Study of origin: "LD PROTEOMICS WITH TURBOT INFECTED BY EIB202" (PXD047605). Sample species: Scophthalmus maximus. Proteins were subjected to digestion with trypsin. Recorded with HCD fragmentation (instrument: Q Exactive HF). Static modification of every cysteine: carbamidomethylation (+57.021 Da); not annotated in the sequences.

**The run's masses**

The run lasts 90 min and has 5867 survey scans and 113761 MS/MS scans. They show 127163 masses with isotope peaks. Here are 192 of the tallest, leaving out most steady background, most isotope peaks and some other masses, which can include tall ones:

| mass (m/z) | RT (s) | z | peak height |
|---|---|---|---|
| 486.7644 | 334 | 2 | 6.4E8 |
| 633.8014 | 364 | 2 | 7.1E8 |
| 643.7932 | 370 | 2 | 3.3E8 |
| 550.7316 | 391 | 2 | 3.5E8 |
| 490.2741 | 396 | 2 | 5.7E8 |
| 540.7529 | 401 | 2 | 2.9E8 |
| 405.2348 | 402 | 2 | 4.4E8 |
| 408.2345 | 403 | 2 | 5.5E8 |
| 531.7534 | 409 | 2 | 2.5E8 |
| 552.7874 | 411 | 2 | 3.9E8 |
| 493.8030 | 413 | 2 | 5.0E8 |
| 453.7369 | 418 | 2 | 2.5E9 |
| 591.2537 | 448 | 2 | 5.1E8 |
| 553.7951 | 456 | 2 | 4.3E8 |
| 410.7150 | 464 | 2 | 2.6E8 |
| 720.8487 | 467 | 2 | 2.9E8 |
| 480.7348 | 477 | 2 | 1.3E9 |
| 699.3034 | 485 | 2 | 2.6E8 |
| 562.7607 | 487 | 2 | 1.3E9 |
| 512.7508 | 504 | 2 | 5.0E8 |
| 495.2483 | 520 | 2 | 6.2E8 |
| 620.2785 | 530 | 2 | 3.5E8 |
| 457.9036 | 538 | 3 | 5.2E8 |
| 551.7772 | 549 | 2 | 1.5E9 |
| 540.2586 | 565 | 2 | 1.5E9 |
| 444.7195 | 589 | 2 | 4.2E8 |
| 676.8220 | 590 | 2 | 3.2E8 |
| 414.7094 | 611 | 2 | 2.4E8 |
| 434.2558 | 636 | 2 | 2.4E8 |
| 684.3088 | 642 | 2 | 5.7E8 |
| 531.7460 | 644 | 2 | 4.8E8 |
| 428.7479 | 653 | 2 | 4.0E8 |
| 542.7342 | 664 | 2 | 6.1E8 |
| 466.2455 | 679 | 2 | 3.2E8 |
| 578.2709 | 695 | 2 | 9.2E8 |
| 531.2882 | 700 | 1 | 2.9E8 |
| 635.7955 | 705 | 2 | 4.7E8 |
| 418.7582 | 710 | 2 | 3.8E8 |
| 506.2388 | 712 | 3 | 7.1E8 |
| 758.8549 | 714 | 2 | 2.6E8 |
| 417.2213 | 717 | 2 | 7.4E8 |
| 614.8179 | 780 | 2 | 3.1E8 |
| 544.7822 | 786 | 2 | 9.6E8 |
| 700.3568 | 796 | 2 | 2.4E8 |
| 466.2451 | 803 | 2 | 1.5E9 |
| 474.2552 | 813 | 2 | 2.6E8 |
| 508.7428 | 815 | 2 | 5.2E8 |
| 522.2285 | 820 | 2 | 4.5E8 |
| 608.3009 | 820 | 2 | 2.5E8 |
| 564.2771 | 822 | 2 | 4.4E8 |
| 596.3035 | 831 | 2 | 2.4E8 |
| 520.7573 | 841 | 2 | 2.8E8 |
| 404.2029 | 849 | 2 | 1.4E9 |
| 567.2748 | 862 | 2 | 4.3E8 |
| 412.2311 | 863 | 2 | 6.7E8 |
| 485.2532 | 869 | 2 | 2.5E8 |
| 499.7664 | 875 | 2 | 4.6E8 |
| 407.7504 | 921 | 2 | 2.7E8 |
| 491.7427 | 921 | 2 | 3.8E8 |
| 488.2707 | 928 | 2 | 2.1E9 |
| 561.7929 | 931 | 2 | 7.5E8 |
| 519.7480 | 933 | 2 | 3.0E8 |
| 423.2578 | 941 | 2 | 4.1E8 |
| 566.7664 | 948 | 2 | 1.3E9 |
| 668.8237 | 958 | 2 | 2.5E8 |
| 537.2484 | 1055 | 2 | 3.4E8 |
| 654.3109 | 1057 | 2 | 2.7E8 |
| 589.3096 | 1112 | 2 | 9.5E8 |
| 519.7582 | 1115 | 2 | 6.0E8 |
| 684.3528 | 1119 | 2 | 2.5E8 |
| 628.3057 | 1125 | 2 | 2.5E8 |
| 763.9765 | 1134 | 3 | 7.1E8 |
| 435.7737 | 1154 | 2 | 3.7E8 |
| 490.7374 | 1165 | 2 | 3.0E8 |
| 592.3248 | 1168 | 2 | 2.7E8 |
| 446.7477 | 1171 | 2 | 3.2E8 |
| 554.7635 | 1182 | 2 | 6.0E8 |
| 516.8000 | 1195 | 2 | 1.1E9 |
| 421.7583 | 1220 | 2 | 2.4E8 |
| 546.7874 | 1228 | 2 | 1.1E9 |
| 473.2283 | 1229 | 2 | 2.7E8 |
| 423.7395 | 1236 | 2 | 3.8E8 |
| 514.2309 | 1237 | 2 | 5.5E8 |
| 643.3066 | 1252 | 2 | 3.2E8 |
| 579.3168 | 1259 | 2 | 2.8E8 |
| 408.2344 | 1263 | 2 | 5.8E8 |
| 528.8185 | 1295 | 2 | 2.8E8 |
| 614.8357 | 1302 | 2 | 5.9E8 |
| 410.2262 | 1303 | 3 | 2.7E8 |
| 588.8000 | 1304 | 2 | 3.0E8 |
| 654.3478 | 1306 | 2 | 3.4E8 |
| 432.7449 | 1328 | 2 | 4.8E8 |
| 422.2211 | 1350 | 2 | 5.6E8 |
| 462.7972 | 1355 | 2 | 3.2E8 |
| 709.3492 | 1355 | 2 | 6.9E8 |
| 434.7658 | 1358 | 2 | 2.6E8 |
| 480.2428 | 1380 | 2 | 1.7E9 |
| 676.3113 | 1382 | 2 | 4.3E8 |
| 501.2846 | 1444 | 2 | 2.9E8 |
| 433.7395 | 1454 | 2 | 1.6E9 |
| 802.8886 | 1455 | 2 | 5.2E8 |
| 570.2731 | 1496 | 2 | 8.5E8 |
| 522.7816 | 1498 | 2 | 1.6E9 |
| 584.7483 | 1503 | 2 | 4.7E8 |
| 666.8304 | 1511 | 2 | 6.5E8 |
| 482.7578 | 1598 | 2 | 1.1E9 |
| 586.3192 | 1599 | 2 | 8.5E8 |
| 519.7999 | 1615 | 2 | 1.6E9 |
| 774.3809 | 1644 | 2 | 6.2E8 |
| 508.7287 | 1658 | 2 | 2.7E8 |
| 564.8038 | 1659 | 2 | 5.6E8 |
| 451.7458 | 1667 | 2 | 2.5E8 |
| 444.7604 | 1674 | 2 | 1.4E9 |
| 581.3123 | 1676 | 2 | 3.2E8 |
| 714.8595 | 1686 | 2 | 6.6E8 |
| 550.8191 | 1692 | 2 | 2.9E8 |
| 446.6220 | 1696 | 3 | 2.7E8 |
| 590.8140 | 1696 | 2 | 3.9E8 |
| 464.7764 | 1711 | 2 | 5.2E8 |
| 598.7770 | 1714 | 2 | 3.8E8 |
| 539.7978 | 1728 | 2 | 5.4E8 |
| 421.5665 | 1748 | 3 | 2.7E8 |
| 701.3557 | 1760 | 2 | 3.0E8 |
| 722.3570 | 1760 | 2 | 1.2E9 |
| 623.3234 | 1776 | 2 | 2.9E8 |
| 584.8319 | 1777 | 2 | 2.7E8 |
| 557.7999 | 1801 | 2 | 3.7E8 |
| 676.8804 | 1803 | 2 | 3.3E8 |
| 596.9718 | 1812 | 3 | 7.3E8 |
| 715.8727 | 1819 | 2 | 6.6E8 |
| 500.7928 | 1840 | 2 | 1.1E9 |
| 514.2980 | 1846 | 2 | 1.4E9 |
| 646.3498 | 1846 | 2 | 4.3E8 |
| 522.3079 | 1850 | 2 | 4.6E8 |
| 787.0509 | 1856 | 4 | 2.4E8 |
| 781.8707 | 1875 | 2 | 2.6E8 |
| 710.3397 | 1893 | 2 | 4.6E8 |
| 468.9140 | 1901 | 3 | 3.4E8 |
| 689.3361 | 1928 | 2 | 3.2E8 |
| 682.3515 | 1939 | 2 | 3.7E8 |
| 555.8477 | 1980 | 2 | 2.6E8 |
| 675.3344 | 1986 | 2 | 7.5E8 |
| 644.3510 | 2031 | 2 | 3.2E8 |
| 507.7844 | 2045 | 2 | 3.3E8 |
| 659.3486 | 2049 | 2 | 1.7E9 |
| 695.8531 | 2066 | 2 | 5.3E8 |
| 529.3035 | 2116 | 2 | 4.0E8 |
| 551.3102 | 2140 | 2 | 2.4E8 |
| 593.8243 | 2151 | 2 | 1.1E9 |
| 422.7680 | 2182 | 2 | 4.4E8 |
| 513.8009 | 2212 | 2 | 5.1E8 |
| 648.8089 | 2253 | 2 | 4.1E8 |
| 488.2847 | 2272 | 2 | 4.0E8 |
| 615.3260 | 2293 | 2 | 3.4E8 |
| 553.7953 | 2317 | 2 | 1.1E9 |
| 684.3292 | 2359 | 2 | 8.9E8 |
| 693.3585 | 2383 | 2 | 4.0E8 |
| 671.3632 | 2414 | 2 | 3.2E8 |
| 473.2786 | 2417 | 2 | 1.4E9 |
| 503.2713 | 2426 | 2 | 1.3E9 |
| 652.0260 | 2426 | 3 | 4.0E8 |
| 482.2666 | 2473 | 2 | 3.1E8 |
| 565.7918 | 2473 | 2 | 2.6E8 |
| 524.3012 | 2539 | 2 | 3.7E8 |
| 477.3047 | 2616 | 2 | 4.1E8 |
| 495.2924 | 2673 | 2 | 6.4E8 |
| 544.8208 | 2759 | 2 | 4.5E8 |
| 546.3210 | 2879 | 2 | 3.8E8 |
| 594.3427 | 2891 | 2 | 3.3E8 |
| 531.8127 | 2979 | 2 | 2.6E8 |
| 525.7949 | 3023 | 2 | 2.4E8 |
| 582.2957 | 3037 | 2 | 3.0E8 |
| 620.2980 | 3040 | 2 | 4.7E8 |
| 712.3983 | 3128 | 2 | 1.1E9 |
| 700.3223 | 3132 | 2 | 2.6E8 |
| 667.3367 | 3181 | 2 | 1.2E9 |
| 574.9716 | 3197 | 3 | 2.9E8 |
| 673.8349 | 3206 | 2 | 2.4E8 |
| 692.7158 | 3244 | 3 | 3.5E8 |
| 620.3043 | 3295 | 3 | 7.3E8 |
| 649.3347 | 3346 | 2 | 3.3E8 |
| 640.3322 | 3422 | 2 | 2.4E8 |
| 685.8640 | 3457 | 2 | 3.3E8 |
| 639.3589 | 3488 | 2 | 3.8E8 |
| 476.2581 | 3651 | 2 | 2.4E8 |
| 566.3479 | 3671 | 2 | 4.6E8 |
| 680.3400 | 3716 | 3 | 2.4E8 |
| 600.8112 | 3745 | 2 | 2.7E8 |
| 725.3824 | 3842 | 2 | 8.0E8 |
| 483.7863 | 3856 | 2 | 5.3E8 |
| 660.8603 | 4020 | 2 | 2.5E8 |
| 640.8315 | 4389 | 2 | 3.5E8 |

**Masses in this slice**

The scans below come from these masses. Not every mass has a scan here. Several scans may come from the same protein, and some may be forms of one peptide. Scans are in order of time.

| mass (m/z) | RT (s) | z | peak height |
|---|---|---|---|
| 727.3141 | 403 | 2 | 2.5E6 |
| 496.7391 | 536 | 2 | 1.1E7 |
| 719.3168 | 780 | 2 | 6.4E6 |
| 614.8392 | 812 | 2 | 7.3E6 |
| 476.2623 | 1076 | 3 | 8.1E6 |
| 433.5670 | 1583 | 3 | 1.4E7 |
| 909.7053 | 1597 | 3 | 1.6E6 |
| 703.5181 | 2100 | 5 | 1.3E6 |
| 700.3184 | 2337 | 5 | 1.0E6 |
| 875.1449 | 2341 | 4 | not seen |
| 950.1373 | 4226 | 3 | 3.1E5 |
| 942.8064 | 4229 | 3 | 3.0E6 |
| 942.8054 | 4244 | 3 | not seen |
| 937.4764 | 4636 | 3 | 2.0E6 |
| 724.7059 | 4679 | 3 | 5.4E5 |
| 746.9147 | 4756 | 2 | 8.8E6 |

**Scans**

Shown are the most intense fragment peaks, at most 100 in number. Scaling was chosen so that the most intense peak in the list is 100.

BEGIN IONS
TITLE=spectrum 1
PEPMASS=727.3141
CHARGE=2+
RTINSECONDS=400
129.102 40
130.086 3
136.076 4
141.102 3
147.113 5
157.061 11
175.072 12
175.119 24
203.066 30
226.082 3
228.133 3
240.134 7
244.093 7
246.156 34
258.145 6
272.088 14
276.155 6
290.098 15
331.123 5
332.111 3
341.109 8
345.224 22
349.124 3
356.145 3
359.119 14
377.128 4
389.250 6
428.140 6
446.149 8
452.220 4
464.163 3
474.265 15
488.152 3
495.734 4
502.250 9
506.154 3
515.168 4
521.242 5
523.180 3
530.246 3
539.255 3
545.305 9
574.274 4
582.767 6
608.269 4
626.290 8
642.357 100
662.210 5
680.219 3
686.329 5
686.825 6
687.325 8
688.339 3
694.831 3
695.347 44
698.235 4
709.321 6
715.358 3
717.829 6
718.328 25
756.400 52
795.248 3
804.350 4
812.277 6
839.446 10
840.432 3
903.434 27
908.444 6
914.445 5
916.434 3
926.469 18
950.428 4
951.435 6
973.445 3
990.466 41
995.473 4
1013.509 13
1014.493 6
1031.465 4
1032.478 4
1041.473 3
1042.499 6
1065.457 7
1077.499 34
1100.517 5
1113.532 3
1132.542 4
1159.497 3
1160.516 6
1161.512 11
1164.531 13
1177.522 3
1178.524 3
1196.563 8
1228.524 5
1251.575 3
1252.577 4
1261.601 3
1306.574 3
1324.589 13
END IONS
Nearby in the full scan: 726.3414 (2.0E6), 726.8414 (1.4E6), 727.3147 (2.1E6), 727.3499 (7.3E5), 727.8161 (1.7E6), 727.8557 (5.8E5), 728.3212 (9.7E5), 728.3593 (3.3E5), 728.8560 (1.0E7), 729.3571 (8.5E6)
Proposed peptide: SDSSSSM(ox)NPAEVAR
Reliability: 0.99
From: Coagulation factor IX (SMAX5B_006790, A0A2U9B7K1)
Matched peaks: 175.072 a2, 175.119 y1, 203.066 b2, 246.156 y2, 272.088 b3-H2O, 290.098 b3, 345.224 y3, 359.119 b4-H2O, 377.128 b4, 446.149 b5-H2O, 452.220 y8^2+, 464.163 b5, 474.265 y4, 495.734 y9^2+, 530.246 y10-H2O^2+, 539.255 y10^2+, 545.305 y5, 582.767 y11^2+, 626.290 y12^2+, 642.357 y6, 680.219 b7-H2O, 698.235 b7, 756.400 y7, 795.248 b8-NH3, 812.277 b8, 903.434 y8, 926.469 y9-CH4SO, 973.445 y9-NH3, 990.466 y9, 1077.499 y10, 1164.531 y11
Likely co-fragmented peptide: KESNSGM(ox)TVDITR (2+), giving 258.145 b2, 389.250 y3, 908.444 y8, 950.428 b9, 1065.457 b10, 1196.563 y11

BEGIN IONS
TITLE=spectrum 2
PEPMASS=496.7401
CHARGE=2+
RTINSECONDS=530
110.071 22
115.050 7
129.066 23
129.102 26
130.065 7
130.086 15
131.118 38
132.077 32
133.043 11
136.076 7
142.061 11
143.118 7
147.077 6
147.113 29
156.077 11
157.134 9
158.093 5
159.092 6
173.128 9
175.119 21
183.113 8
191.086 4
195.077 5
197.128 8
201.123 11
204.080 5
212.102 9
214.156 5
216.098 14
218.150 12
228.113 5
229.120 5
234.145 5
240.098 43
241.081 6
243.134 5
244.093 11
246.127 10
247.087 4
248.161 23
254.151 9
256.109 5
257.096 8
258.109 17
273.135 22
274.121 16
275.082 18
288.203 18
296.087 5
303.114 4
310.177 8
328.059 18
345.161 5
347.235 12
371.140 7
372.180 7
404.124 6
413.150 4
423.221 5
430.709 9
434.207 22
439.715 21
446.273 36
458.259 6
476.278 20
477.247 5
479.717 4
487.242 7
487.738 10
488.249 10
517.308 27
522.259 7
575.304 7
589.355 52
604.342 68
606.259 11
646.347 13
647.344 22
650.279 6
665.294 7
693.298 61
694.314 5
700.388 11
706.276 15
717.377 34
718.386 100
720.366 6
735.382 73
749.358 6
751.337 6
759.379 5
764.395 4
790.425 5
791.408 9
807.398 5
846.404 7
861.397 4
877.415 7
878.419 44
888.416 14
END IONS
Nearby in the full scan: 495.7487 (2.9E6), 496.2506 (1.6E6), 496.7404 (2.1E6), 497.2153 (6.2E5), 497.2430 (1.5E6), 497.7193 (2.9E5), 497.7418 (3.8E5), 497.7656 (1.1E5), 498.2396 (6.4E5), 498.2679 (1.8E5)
Proposed peptide: NCEIEVTK
Reliability: 0.95
From: Coagulation factor IX (SMAX5B_006790, A0A2U9B7K1)
Matched peaks: 129.102 y1-H2O, 130.086 y1-NH3, 133.043 Imm-C(cam), 147.113 y1, 247.087 a2, 248.161 y2, 275.082 b2, 347.235 y3, 372.180 internal EIE, 404.124 b3, 430.709 y7-H2O^2+, 439.715 y7^2+, 458.259 y4-H2O, 476.278 y4, 487.738 prec-H2O^2+, 589.355 y5, 700.388 y6-H2O, 718.386 y6, 861.397 y7-NH3, 878.419 y7
Likely co-fragmented peptide: LCAAVEEAK (2+), giving 218.150 y2, 274.121 b2, 345.161 b3, 575.304 y5, 717.377 y7, 877.415 y8

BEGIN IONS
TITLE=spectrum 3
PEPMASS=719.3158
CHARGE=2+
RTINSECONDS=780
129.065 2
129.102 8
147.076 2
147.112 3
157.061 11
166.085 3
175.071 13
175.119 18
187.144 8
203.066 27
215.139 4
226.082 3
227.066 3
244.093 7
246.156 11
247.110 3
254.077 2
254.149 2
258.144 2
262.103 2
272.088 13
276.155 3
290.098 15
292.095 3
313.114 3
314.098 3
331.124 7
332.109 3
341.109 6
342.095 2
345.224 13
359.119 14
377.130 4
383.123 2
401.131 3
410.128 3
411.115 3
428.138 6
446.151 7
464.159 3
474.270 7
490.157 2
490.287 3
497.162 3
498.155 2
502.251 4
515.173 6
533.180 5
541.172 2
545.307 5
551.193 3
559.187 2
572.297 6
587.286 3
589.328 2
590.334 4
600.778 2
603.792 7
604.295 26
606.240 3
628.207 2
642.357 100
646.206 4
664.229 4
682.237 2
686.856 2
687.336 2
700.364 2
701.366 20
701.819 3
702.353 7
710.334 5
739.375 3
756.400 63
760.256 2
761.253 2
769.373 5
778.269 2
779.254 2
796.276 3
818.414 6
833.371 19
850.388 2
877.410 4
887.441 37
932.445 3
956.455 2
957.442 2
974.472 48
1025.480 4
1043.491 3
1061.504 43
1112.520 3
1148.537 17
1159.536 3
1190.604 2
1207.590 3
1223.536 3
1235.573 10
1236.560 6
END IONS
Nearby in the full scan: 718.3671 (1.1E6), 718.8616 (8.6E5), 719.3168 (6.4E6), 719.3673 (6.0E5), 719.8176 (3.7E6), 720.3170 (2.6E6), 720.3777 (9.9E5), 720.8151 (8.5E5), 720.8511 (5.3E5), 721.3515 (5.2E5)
Against scan 1, this peptide measures about 16.00 Da lighter. The peaks in common include scan 1's b5, y1, y2, y3, y4, y5, y6 and y7. Moved by the same mass: that scan's b7 to 682.237, b8 to 796.276, y8 to 887.441, y9 to 974.472, y10 to 1061.504.
Proposed peptide: SDSSSSMNPAEVAR
Reliability: 0.99
From: Coagulation factor IX (SMAX5B_006790, A0A2U9B7K1)
Matched peaks: 175.071 a2, 175.119 y1, 203.066 b2, 246.156 y2, 262.103 a3, 272.088 b3-H2O, 290.098 b3, 345.224 y3, 359.119 b4-H2O, 377.130 b4, 446.151 b5-H2O, 464.159 b5, 474.270 y4, 533.180 b6-H2O, 545.307 y5, 551.193 b6, 642.357 y6, 664.229 b7-H2O, 682.237 b7, 739.375 y7-NH3, 756.400 y7, 778.269 b8-H2O, 779.254 b8-NH3, 796.276 b8, 887.441 y8, 956.455 y9-H2O, 957.442 y9-NH3, 974.472 y9, 1043.491 y10-H2O, 1061.504 y10, 1148.537 y11, 1235.573 y12

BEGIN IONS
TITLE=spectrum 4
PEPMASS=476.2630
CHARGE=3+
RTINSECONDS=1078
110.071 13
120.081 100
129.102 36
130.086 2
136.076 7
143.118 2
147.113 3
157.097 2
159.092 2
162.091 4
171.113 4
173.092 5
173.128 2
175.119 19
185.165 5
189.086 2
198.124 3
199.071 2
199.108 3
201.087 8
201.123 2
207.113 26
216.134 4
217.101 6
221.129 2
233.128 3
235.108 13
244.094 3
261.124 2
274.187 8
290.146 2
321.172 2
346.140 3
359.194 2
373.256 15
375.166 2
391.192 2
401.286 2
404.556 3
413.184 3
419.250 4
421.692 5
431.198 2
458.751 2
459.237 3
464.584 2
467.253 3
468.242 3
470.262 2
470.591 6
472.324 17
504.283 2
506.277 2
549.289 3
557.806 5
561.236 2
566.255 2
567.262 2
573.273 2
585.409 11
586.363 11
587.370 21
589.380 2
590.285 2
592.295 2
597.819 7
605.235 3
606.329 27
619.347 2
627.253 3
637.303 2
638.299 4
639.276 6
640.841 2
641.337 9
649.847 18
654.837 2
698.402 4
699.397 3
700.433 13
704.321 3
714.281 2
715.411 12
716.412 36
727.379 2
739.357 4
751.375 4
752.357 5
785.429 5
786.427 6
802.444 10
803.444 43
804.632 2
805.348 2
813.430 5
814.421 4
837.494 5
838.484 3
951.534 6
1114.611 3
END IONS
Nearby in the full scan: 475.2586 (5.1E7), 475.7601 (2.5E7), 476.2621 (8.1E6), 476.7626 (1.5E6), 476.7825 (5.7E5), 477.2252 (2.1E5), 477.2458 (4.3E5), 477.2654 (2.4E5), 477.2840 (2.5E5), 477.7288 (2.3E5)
Proposed peptide: KSPYNHDIALLR
Reliability: 0.99
From: Coagulation factor IX (SMAX5B_006790, A0A2U9B7K1)
Matched peaks: 110.071 Imm-H, 136.076 Imm-Y, 157.097 b3^2+, 175.119 y1, 198.124 b2-H2O, 199.108 b2-NH3, 216.134 b2, 375.166 internal PYN, 401.286 y3, 404.556 y10^3+, 413.184 b7-NH3^2+, 419.250 y7^2+, 421.692 b7^2+, 470.262 prec-H2O^3+, 470.591 prec-NH3^3+, 472.324 y4, 549.289 y9-NH3^2+, 557.806 y9^2+, 573.273 b5-NH3, 585.409 y5, 597.819 y10-NH3^2+, 606.329 y10^2+, 627.253 internal PYNHD, 640.841 y11-H2O^2+, 641.337 y11-NH3^2+, 649.847 y11^2+, 700.433 y6, 837.494 y7, 951.534 y8
Likely co-fragmented peptide: FSENVVVR (2+), giving 235.108 b2, 274.187 y2, 373.256 y3, 586.363 y5, 715.411 y6, 802.444 y7

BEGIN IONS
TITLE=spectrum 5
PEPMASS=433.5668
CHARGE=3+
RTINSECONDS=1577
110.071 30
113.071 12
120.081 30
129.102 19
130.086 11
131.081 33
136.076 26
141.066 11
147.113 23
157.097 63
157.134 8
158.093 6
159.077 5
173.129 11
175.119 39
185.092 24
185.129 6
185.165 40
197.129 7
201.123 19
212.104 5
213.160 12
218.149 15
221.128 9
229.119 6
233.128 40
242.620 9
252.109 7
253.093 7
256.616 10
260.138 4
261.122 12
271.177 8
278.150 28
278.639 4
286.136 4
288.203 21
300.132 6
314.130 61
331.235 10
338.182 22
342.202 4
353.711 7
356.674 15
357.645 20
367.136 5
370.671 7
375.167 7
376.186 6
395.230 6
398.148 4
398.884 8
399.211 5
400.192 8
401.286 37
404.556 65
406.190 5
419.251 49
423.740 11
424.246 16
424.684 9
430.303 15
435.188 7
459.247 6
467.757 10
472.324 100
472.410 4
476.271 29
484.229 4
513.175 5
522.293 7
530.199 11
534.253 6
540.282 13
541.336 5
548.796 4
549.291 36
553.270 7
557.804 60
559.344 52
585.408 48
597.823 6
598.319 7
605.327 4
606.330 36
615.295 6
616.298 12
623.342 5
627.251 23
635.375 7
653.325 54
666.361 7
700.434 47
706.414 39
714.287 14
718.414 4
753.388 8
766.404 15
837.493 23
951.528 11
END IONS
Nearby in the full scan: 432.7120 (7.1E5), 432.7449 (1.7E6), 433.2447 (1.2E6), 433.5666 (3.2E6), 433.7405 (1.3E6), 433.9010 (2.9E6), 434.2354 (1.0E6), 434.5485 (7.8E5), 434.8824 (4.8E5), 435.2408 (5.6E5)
Against scan 4, the neutral mass is about 128.09 Da lighter. Recurring here: scan 4's y5, y6, y7, y7^2+, y8, y9^2+, y10^2+ and y10^3+. Shifted by that mass, divided by the ion's charge: that scan's b7^2+ to 357.645 (b6^2+ here).
Proposed peptide: SPYNHDIALLR
Reliability: 0.99
From: Coagulation factor IX (SMAX5B_006790, A0A2U9B7K1)
Matched peaks: 110.071 Imm-H, 136.076 Imm-Y, 157.097 a2, 157.134 internal IA-CO, 158.093 y1-NH3, 175.119 y1, 185.092 b2, 185.129 internal IA, 201.123 internal DI-CO, 229.119 internal DI, 233.128 internal PY-CO, 252.109 internal NH, 253.093 internal HD, 261.122 internal PY, 271.177 y2-NH3, 288.203 y2, 300.132 b5^2+, 357.645 b6^2+, 367.136 internal NHD, 375.167 internal PYN, 401.286 y3, 404.556 y10^3+, 419.251 y7^2+, 467.757 y8-NH3^2+, 472.324 y4, 476.271 y8^2+, 530.199 internal YNHD, 548.796 y9-H2O^2+, 549.291 y9-NH3^2+, 557.804 y9^2+, 585.408 y5, 606.330 y10^2+, 627.251 internal PYNHD, 700.434 y6, 714.287 b6, 837.493 y7, 951.528 y8

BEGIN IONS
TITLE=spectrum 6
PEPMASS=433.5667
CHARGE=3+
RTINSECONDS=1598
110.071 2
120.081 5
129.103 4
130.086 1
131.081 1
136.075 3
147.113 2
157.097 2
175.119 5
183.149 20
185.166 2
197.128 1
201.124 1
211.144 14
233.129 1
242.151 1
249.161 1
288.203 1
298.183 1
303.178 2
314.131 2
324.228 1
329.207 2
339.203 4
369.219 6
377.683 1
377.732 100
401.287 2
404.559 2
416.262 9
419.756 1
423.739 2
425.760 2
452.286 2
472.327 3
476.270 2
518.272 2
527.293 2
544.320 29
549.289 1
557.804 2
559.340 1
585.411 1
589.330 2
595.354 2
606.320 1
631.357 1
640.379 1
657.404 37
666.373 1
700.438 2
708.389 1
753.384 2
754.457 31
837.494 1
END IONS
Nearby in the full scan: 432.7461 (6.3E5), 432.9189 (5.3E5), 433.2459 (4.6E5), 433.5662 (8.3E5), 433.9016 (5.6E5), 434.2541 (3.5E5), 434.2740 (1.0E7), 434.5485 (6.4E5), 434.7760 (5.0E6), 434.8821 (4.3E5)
Same precursor as scan 5 and at about the same time. The peaks in common include scan 5's y4, y5, y6, y7, y8^2+, y9^2+, y10^2+ and y10^3+.
Proposed peptide: SPYNHDIALLR
Reliability: 0.90
From: Coagulation factor IX (SMAX5B_006790, A0A2U9B7K1)
Matched peaks: 110.071 Imm-H, 136.075 Imm-Y, 157.097 a2, 175.119 y1, 288.203 y2, 401.287 y3, 404.559 y10^3+, 472.327 y4, 476.270 y8^2+, 549.289 y9-NH3^2+, 557.804 y9^2+, 585.411 y5, 606.320 y10^2+, 700.438 y6, 837.494 y7

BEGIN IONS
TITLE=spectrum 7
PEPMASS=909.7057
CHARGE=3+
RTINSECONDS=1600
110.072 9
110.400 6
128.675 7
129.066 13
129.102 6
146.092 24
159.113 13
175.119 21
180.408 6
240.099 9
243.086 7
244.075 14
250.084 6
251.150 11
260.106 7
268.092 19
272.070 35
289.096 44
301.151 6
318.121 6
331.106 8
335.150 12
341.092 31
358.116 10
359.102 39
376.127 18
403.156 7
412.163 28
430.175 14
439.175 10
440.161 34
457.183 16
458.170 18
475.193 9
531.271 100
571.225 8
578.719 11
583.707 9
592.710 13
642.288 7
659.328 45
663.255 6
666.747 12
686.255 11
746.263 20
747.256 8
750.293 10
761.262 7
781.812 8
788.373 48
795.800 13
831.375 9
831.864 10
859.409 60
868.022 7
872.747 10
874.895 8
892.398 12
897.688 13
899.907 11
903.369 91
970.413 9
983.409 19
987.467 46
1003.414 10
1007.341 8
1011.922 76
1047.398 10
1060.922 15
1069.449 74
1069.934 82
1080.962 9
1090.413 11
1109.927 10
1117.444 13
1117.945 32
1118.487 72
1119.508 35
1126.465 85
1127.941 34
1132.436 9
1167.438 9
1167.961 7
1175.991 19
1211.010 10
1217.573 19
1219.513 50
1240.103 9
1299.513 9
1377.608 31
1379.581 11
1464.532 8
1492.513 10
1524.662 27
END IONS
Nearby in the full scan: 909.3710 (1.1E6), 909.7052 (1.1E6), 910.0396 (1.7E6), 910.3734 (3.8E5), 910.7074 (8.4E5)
Proposed peptide: QCSVNN(deam)GGCSHFCVMQAEQPVCR selected as M+1
Reliability: 0.90
From: Coagulation factor IX (SMAX5B_006790, A0A2U9B7K1)
Matched peaks: 110.072 Imm-H, 175.119 y1, 260.106 internal CV, 272.070 b2-NH3, 289.096 b2, 301.151 internal SVN, 318.121 y2-NH3, 335.150 y2, 358.116 b3-H2O, 359.102 b3-NH3, 376.127 b3, 457.183 b4-H2O, 458.170 b4-NH3, 475.193 b4, 531.271 y4, 571.225 b5-H2O, 592.710 b11-H2O^2+, 659.328 y5, 666.747 b12-NH3^2+, 686.255 b6-H2O, 746.263 b13-H2O^2+, 788.373 y6, 795.800 b14-H2O^2+, 831.375 y13^2+, 859.409 y7, 874.895 y14^2+, 903.369 prec-H2O^3+, 983.409 y16^2+, 987.467 y8, 1003.414 y17-NH3^2+, 1011.922 y17^2+, 1060.922 y18-NH3^2+, 1069.449 y18^2+, 1117.444 y19-H2O^2+, 1117.945 y19-NH3^2+, 1126.465 y19^2+, 1175.991 y20^2+, 1211.010 y21-NH3^2+, 1217.573 y10, 1219.513 y21^2+, 1299.513 y22^2+, 1377.608 y11, 1492.513 b13-NH3, 1524.662 y12

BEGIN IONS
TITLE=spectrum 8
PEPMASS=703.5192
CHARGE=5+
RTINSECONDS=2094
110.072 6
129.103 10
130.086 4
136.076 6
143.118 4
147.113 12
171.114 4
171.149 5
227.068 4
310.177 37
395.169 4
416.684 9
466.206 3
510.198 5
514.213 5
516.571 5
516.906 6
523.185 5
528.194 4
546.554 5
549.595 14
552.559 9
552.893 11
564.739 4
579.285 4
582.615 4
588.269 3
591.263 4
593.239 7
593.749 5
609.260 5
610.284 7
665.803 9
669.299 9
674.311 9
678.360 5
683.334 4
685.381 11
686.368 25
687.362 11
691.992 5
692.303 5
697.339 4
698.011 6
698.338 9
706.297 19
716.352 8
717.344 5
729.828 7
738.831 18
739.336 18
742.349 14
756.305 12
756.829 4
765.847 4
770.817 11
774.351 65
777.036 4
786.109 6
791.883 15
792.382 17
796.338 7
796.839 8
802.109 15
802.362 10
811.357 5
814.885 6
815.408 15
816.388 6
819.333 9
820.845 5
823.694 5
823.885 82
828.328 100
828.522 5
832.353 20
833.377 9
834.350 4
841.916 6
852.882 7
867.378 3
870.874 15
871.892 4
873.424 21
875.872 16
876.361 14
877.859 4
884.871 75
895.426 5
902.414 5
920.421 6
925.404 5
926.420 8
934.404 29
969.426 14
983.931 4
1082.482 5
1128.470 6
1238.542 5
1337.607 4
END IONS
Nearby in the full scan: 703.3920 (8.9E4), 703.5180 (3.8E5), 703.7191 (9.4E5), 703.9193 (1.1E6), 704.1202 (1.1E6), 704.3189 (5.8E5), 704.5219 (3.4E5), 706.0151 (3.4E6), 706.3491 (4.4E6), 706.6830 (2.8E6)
Proposed peptide: AGEHDVM(ox)KDEGPEEDLVVAEQHIHPM(ox)YDYK
Reliability: 0.99
From: Coagulation factor IX (SMAX5B_006790, A0A2U9B7K1)
Matched peaks: 110.072 Imm-H, 129.103 y1-H2O, 130.086 y1-NH3, 136.076 Imm-Y, 143.118 internal VA-CO, 147.113 y1, 171.114 internal VA, 310.177 y2, 395.169 b4, 416.684 y6^2+, 466.206 internal AEQH, 510.198 b5, 514.213 b14^3+, 516.571 y12^3+, 516.906 y12^3+ isotope, 523.185 internal PM(ox)YD, 549.595 y13^3+, 552.559 b15^3+, 552.893 b15^3+ isotope, 564.739 b10^2+, 582.615 y14^3+, 588.269 y4, 591.263 b6-H2O, 593.239 b11^2+, 609.260 b6, 610.284 y9^2+, 665.803 y10-NH3^2+, 674.311 y10^2+, 692.303 b7-CH4SO, 706.297 b13^2+, 729.828 y11-H2O^2+, 738.831 y11^2+, 739.336 y11^2+ isotope, 742.349 y12-CH4SO^2+, 756.305 b7, 765.847 y12-NH3^2+, 770.817 b14^2+, 774.351 y12^2+, 777.036 y19^3+, 791.883 y13-CH4SO^2+, 792.382 y13-CH4SO^2+ isotope, 811.357 b22^3+, 814.885 y13-H2O^2+, 819.333 b15-H2O^2+, 823.885 y13^2+, 828.328 b15^2+, 832.353 y6, 867.378 b8-NH3, 873.424 y14^2+, 875.872 b16-H2O^2+, 876.361 b16-NH3^2+, 884.871 b16^2+, 925.404 b17-H2O^2+, 934.404 b17^2+, 969.426 y7, 983.931 b18^2+, 1082.482 y8, 1128.470 b10

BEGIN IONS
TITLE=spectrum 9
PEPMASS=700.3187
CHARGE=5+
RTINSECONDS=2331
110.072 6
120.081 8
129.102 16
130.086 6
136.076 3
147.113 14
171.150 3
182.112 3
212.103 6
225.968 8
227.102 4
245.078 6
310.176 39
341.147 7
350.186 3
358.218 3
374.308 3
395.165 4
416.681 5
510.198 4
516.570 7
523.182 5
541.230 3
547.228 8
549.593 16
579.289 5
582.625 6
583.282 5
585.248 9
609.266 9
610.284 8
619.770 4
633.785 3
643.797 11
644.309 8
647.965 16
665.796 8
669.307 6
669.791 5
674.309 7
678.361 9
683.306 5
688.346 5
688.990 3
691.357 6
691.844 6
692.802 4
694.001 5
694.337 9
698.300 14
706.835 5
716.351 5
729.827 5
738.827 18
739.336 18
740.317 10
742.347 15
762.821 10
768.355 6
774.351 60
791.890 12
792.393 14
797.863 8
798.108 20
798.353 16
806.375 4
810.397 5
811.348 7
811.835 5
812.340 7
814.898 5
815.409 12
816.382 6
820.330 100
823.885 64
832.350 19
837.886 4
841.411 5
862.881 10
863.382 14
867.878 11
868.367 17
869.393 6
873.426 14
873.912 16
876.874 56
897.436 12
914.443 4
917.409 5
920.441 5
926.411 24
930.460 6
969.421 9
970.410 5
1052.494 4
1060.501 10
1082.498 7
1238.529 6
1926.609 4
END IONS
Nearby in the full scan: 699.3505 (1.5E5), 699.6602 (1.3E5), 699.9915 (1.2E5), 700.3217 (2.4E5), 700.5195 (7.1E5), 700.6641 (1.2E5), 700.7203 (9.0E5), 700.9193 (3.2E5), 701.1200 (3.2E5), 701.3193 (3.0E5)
Against scan 8, the neutral mass is about 16.00 Da lighter. Shared peaks include scan 8's y10^2+, y11^2+, y12^2+, y12^3+, y13^2+, y13^3+, y14^2+ and y14^3+. Shifted by that mass, divided by the ion's charge: scan 8's b7 to 740.317, b11^2+ to 585.248, b13^2+ to 698.300, b14^2+ to 762.821, b15^2+ to 820.330.
Proposed peptide: AGEHDVMKDEGPEEDLVVAEQHIHPM(ox)YDYK
Reliability: 0.99
From: Coagulation factor IX (SMAX5B_006790, A0A2U9B7K1)
Matched peaks: 110.072 Imm-H, 129.102 y1-H2O, 130.086 y1-NH3, 136.076 Imm-Y, 147.113 y1, 227.102 internal PE, 245.078 internal DE, 310.176 y2, 395.165 b4, 416.681 y6^2+, 510.198 b5, 516.570 y12^3+, 523.182 internal PM(ox)YD, 547.228 b15^3+, 549.593 y13^3+, 582.625 y14^3+, 585.248 b11^2+, 609.266 b6, 610.284 y9^2+, 633.785 b12^2+, 665.796 y10-NH3^2+, 674.309 y10^2+, 698.300 b13^2+, 706.835 y11-CH4SO^2+, 729.827 y11-H2O^2+, 738.827 y11^2+, 740.317 b7, 762.821 b14^2+, 768.355 y6-CH4SO, 774.351 y12^2+, 791.890 y13-CH4SO^2+, 792.393 y13-CH4SO^2+ isotope, 820.330 b15^2+, 823.885 y13^2+, 832.350 y6, 867.878 b16-H2O^2+, 868.367 b16-NH3^2+, 873.426 y14^2+, 876.874 b16^2+, 917.409 b17-H2O^2+, 926.411 b17^2+, 969.421 y7, 1082.498 y8

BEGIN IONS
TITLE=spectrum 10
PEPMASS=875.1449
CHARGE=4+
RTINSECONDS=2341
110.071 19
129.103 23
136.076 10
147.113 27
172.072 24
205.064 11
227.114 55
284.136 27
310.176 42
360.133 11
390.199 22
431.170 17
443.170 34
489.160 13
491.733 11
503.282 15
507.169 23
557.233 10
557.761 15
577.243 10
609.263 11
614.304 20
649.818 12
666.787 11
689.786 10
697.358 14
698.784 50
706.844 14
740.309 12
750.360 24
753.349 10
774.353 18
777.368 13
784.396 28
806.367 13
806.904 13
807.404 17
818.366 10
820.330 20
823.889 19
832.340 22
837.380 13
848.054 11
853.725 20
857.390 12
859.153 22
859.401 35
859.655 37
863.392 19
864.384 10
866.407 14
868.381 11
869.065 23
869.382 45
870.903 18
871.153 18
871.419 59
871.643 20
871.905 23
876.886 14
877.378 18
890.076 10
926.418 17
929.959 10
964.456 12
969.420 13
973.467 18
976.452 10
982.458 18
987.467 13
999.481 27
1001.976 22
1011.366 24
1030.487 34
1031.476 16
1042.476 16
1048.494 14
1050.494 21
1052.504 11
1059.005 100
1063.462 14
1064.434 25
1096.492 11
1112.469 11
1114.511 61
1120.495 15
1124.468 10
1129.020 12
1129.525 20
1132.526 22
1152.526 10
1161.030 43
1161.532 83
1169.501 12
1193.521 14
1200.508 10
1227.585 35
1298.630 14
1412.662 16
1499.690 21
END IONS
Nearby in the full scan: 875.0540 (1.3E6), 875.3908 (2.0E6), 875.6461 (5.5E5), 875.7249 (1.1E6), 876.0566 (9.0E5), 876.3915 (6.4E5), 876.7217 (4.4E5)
The same neutral mass as scan 9, at another charge and at about the same time. Shared peaks include that scan's b16^2+, b17^2+, y1, y2, y6, y7, y12^2+ and y13^2+.
Proposed peptide: AGEHDVMKDEGPEEDLVVAEQHIHPM(ox)YDYK
Reliability: 0.90
From: Coagulation factor IX (SMAX5B_006790, A0A2U9B7K1)
Matched peaks: 110.071 Imm-H, 129.103 y1-H2O, 136.076 Imm-Y, 147.113 y1, 310.176 y2, 609.263 b6, 689.786 b13-NH3^2+, 740.309 b7, 774.353 y12^2+, 820.330 b15^2+, 823.889 y13^2+, 832.340 y6, 857.390 y29^4+, 859.153 prec-CH4SO^4+, 859.401 prec-CH4SO^4+ isotope, 859.655 prec-CH4SO^4+ 2nd isotope, 868.381 b8, 870.903 prec-NH3^4+, 871.153 prec-NH3^4+ isotope, 876.886 b16^2+, 877.378 y22^3+, 926.418 b17^2+, 929.959 y15^2+, 969.420 y7, 987.467 y16^2+, 1063.462 b28^3+, 1112.469 b10, 1169.501 b11, 1412.662 y11-CH4SO

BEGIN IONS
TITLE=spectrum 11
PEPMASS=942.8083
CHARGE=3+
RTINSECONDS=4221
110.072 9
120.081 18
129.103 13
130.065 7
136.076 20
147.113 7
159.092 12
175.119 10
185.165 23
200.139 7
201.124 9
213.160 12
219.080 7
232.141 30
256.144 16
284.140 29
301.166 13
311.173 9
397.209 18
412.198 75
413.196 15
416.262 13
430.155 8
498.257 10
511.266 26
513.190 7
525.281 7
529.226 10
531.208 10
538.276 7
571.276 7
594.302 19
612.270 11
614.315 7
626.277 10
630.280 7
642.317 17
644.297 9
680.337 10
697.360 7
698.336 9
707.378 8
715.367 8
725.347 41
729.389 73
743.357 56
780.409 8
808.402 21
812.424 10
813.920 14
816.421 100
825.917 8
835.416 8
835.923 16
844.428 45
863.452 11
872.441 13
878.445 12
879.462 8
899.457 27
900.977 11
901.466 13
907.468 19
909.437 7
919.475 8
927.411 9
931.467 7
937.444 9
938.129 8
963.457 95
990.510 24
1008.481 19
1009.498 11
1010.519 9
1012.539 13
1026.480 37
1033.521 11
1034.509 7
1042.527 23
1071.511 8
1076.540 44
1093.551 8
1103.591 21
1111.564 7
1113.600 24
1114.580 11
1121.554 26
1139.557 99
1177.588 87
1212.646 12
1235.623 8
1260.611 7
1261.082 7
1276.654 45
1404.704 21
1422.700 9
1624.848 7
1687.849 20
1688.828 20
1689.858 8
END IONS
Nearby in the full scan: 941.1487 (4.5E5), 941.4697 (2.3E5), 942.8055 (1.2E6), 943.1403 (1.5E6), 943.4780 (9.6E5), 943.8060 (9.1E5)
Proposed peptide: IVGGDEATPGEIPWQVTLM(ox)SPSEALGR
Reliability: 0.99
From: Coagulation factor IX (SMAX5B_006790, A0A2U9B7K1)
Matched peaks: 159.092 Imm-W, 175.119 y1, 185.165 a2, 201.124 internal VT, 213.160 b2, 232.141 y2, 256.144 internal PW-CO, 284.140 internal PW, 397.209 internal PGEI, 412.198 internal PWQ, 416.262 y4, 498.257 internal PSEAL, 511.266 internal PWQV, 525.281 internal IPWQ, 571.276 b6, 680.337 internal PGEIPW, 715.367 a8, 725.347 b8-H2O, 729.389 y7, 743.357 b8, 812.424 y15-CH4SO^2+, 816.421 y8, 835.416 y15-H2O^2+, 835.923 y15-H2O^2+ isotope, 844.428 y15^2+, 899.457 y9-CH4SO, 900.977 y16^2+, 963.457 y9, 1012.539 y10-CH4SO, 1026.480 b11, 1033.521 y19-H2O^2+, 1042.527 y19^2+, 1076.540 y10, 1111.564 a12, 1121.554 b12-H2O, 1139.557 b12, 1177.588 y11, 1276.654 y12, 1404.704 y13, 1422.700 b14, 1687.849 y15

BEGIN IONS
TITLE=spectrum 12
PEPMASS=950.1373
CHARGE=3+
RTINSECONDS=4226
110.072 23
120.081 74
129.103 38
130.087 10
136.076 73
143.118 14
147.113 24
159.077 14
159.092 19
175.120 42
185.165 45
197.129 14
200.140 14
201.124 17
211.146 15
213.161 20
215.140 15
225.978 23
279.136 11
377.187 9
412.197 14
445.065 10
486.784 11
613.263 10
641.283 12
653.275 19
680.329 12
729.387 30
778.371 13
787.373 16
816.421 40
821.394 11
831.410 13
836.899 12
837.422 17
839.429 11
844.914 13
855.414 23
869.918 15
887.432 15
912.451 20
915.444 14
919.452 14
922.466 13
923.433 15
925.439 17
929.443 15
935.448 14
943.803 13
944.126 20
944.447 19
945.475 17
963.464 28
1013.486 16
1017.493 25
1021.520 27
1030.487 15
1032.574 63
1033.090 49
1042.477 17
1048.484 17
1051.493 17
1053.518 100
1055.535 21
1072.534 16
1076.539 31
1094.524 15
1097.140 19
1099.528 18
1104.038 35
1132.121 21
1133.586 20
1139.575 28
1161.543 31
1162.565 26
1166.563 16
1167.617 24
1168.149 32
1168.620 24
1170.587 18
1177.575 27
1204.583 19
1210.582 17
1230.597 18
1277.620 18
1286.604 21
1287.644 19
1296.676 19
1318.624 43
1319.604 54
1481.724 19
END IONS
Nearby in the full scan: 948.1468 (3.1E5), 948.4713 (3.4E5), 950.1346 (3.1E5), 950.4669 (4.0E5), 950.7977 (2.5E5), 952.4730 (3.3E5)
Proposed peptide: IVGGDEATPGEIPWQVTLM(ox)SPSEALGR and a sodium ion in place of a proton (+21.982 Da), position not fixed by the fragments
Reliability: 0.40
From: Coagulation factor IX (SMAX5B_006790, A0A2U9B7K1), if the peptide is right
Matched peaks: 159.092 Imm-W, 175.120 y1, 185.165 a2, 213.161 b2, 412.197 internal PWQ, 729.387 y7, 787.373 y14-NH3^2+, 816.421 y8, 944.126 prec-H2O^3+, 944.447 prec-NH3^3+, 963.464 y9, 1021.520 y19-CH4SO^2+, 1053.518 y19^2+, 1076.539 y10, 1104.038 y20^2+, 1139.575 y21^2+, 1161.543 b12, 1177.575 y11, 1318.624 y25^2+

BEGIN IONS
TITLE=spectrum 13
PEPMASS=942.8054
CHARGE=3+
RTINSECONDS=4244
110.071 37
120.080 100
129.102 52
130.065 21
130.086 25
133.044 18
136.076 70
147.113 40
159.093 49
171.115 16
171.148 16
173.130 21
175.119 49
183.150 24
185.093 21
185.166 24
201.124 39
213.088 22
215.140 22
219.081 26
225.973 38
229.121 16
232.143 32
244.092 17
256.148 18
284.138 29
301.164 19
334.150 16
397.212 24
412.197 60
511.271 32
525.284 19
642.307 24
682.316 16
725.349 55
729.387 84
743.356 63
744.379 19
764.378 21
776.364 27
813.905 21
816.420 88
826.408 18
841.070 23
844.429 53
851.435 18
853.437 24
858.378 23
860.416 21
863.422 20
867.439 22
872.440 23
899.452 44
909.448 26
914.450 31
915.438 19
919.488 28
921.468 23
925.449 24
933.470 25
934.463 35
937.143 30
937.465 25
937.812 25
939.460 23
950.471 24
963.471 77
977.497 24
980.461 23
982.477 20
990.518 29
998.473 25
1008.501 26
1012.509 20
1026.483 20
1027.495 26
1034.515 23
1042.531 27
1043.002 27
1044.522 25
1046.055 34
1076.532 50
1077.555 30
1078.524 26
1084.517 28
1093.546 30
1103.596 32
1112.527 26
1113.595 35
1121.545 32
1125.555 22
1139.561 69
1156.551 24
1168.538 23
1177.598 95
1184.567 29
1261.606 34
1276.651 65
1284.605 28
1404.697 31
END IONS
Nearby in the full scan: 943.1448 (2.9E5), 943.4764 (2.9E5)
Same precursor as scan 11 and at about the same time. Recurring here: that scan's y8, y9, y10, y11, y12, y13, y15^2+ and y19^2+.
Proposed peptide: IVGGDEATPGEIPWQVTLM(ox)SPSEALGR
Reliability: 0.99
From: Coagulation factor IX (SMAX5B_006790, A0A2U9B7K1)
Matched peaks: 159.093 Imm-W, 175.119 y1, 185.166 a2, 232.143 y2, 412.197 internal PWQ, 511.271 internal PWQV, 525.284 internal IPWQ, 642.307 b7, 725.349 b8-H2O, 729.387 y7, 743.356 b8, 816.420 y8, 844.429 y15^2+, 921.468 prec-CH4SO^3+, 937.143 prec-NH3^3+, 963.471 y9, 998.473 a11, 1026.483 b11, 1027.495 b11 isotope, 1042.531 y19^2+, 1076.532 y10, 1084.517 y20-NH3^2+, 1113.595 y11-CH4SO, 1121.545 b12-H2O, 1139.561 b12, 1177.598 y11, 1184.567 y22-NH3^2+, 1276.651 y12, 1404.697 y13

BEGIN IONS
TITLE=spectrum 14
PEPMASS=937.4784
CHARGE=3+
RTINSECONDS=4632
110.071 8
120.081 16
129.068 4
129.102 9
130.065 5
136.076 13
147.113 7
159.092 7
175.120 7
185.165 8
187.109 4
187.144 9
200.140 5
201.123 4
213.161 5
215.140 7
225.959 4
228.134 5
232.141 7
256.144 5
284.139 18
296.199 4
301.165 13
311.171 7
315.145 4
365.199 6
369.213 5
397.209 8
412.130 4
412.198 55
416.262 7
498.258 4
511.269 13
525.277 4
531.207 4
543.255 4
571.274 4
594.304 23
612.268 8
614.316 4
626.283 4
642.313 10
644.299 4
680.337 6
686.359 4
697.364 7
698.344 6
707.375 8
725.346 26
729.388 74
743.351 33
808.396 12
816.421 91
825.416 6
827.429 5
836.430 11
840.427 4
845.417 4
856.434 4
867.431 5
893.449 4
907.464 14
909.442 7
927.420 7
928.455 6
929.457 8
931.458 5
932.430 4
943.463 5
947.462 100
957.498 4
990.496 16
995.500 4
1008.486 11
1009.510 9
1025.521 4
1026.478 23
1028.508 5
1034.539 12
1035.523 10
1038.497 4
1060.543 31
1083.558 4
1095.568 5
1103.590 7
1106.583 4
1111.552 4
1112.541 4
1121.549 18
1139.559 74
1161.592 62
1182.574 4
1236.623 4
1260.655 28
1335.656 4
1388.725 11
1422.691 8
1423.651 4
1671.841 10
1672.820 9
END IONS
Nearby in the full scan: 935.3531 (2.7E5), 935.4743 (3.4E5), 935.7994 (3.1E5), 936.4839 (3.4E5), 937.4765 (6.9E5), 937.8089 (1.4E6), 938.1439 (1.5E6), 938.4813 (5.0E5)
Against scan 13, this peptide measures about 15.98 Da lighter. Shared peaks include that scan's b7, b8, b11, b12, y1, y2, y7 and y8. Shifted by that mass, divided by the ion's charge: scan 13's y10 to 1060.543, y11 to 1161.592, y12 to 1260.655, y13 to 1388.725, y15^2+ to 836.430.
Proposed peptide: IVGGDEATPGEIPWQVTLMSPSEALGR
Reliability: 0.90
From: Coagulation factor IX (SMAX5B_006790, A0A2U9B7K1)
Matched peaks: 159.092 Imm-W, 175.120 y1, 185.165 a2, 187.144 internal TL-CO, 200.140 internal QV-CO, 201.123 internal VT, 213.161 b2, 215.140 internal TL, 228.134 internal QV, 232.141 y2, 256.144 internal PW-CO, 284.139 internal PW, 315.145 internal WQ, 365.199 y7^2+, 397.209 internal PGEI, 412.198 internal PWQ, 416.262 y4, 498.258 internal PSEAL, 511.269 internal PWQV, 571.274 b6, 614.316 y6-H2O, 642.313 b7, 680.337 internal PGEIPW, 686.359 y13-NH3^2+, 725.346 b8-H2O, 729.388 y7, 743.351 b8, 816.421 y8, 827.429 y15-H2O^2+, 836.430 y15^2+, 929.457 y9-H2O, 931.458 prec-H2O^3+, 947.462 y9, 957.498 y17^2+, 1025.521 y19-H2O^2+, 1026.478 b11, 1034.539 y19^2+, 1060.543 y10, 1111.552 y21-H2O^2+, 1121.549 b12-H2O, 1139.559 b12, 1161.592 y11, 1236.623 b13, 1260.655 y12, 1388.725 y13, 1422.691 b14, 1671.841 y15

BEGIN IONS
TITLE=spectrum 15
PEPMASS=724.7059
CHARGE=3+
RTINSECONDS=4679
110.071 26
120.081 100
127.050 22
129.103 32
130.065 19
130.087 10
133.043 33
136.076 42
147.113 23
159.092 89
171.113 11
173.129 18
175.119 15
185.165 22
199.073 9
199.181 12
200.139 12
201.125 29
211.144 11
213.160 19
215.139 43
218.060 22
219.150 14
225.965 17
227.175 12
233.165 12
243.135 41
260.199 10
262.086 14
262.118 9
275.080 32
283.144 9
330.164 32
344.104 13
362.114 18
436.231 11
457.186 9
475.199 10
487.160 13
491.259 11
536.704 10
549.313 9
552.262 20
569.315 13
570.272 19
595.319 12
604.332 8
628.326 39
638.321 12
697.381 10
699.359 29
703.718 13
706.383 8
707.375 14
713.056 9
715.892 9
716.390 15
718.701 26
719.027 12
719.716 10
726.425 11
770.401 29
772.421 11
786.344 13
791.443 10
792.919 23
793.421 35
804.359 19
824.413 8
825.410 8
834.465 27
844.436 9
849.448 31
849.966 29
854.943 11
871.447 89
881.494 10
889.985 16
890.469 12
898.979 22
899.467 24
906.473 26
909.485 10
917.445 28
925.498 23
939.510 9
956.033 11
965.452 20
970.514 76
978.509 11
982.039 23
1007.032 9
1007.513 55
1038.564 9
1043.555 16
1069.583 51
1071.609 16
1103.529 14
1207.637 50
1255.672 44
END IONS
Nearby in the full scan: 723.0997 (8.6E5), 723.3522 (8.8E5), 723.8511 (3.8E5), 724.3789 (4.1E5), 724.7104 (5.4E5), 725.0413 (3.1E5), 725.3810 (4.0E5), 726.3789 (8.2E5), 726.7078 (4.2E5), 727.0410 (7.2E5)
Proposed peptide: CGGSLLSELWVVTAAHCLAK
Reliability: 0.99
From: Coagulation factor IX (SMAX5B_006790, A0A2U9B7K1)
Matched peaks: 110.071 Imm-H, 129.103 y1-H2O, 130.087 y1-NH3, 133.043 a1, 147.113 y1, 159.092 Imm-W, 199.181 internal LL-CO, 200.139 y2-H2O, 201.125 y2-NH3, 215.139 internal EL-CO, 218.060 b2, 227.175 internal LL, 243.135 internal EL, 275.080 b3, 344.104 b4-H2O, 362.114 b4, 436.231 y8^2+, 457.186 b5-H2O, 475.199 b5, 491.259 y4, 570.272 b6-H2O, 628.326 y5, 699.359 y6, 718.701 prec-H2O^3+, 719.027 prec-NH3^3+, 770.401 y7, 786.344 b8-H2O, 792.919 y14^2+, 793.421 y14^2+ isotope, 804.359 b8, 849.448 y15^2+, 871.447 y8, 917.445 b9, 970.514 y9, 1069.583 y10, 1103.529 b10, 1255.672 y11

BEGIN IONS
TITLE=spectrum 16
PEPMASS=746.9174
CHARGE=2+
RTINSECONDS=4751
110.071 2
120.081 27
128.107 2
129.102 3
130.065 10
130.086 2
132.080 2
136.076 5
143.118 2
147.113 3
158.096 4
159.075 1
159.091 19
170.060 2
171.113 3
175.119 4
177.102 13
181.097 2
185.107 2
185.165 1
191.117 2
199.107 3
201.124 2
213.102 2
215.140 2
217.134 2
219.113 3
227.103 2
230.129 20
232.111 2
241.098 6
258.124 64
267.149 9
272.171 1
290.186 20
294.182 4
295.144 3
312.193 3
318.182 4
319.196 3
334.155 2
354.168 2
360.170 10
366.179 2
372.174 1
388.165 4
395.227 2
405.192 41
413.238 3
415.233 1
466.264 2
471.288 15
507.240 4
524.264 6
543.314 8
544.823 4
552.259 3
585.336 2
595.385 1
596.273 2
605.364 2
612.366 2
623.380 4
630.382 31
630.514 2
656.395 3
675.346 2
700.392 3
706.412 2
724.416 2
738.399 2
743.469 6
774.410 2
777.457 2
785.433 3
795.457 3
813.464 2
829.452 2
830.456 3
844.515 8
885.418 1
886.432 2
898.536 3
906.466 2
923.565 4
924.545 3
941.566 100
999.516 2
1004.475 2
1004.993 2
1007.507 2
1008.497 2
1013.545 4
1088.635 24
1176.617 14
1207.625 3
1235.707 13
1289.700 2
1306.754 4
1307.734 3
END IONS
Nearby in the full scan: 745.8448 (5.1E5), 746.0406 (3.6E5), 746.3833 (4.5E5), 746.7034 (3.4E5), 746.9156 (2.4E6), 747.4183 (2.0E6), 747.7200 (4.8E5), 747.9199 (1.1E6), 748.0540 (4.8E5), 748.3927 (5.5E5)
Proposed peptide: WAFFPTLPTITAK
Reliability: 0.99
From: Coagulation factor IX (SMAX5B_006790, A0A2U9B7K1)
Matched peaks: 120.081 Imm-F, 129.102 y1-H2O, 130.086 y1-NH3, 147.113 y1, 159.091 Imm-W, 171.113 internal PT-CO, 181.097 internal PT-H2O, 191.117 internal AF-CO, 199.107 internal PT, 201.124 y2-NH3, 215.140 internal TL, 219.113 internal AF, 230.129 a2, 258.124 b2, 267.149 internal FF-CO, 294.182 internal PTL-H2O, 295.144 internal FF, 312.193 internal PTL, 319.196 y3, 366.179 internal AFF, 405.192 b3, 413.238 internal TLPT, 471.288 y9^2+, 524.264 a4, 544.823 y10^2+, 552.259 b4, 612.366 y6-H2O, 623.380 internal PTLPTI, 630.382 y6, 738.399 prec-NH3^2+, 743.469 y7, 844.515 y8, 923.565 y9-H2O, 924.545 y9-NH3, 941.566 y9, 1088.635 y10, 1235.707 y11, 1289.700 y12-NH3, 1306.754 y12

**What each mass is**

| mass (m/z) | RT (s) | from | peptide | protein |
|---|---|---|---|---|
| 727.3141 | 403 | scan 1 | SDSSSSM(ox)NPAEVAR | Coagulation factor IX (A0A2U9B7K1) |
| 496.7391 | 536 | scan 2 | NCEIEVTK | Coagulation factor IX (A0A2U9B7K1) |
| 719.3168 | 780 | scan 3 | SDSSSSMNPAEVAR | Coagulation factor IX (A0A2U9B7K1) |
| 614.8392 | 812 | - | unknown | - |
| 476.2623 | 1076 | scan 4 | KSPYNHDIALLR | Coagulation factor IX (A0A2U9B7K1) |
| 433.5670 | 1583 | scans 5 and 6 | SPYNHDIALLR | Coagulation factor IX (A0A2U9B7K1) |
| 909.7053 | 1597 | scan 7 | QCSVNN(deam)GGCSHFCVMQAEQPVCR selected as M+1 | Coagulation factor IX (A0A2U9B7K1) |
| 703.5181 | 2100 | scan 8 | AGEHDVM(ox)KDEGPEEDLVVAEQHIHPM(ox)YDYK | Coagulation factor IX (A0A2U9B7K1) |
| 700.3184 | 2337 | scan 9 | AGEHDVMKDEGPEEDLVVAEQHIHPM(ox)YDYK | Coagulation factor IX (A0A2U9B7K1) |
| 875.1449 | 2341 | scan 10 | AGEHDVMKDEGPEEDLVVAEQHIHPM(ox)YDYK | Coagulation factor IX (A0A2U9B7K1) |
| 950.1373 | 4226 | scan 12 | IVGGDEATPGEIPWQVTLM(ox)SPSEALGR with a sodium ion in place of a proton (+21.982 Da); the site is not settled (only a guess) | Coagulation factor IX (A0A2U9B7K1), if the peptide is right |
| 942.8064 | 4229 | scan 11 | IVGGDEATPGEIPWQVTLM(ox)SPSEALGR | Coagulation factor IX (A0A2U9B7K1) |
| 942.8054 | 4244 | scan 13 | IVGGDEATPGEIPWQVTLM(ox)SPSEALGR | Coagulation factor IX (A0A2U9B7K1) |
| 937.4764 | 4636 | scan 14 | IVGGDEATPGEIPWQVTLMSPSEALGR | Coagulation factor IX (A0A2U9B7K1) |
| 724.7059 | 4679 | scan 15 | CGGSLLSELWVVTAAHCLAK | Coagulation factor IX (A0A2U9B7K1) |
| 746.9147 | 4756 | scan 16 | WAFFPTLPTITAK | Coagulation factor IX (A0A2U9B7K1) |

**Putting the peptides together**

- Scans 1, 2, 3, 4, 5, 6, 7, 8, 9, 10, 11, 13, 14, 15 and 16: 9 peptides of Coagulation factor IX (SMAX5B_006790, A0A2U9B7K1). These scans cover residues 130-160, 259-272, 293-305, 312-338, 343-362 and 374-415 of its 560 residues. Scan 12 may belong here too.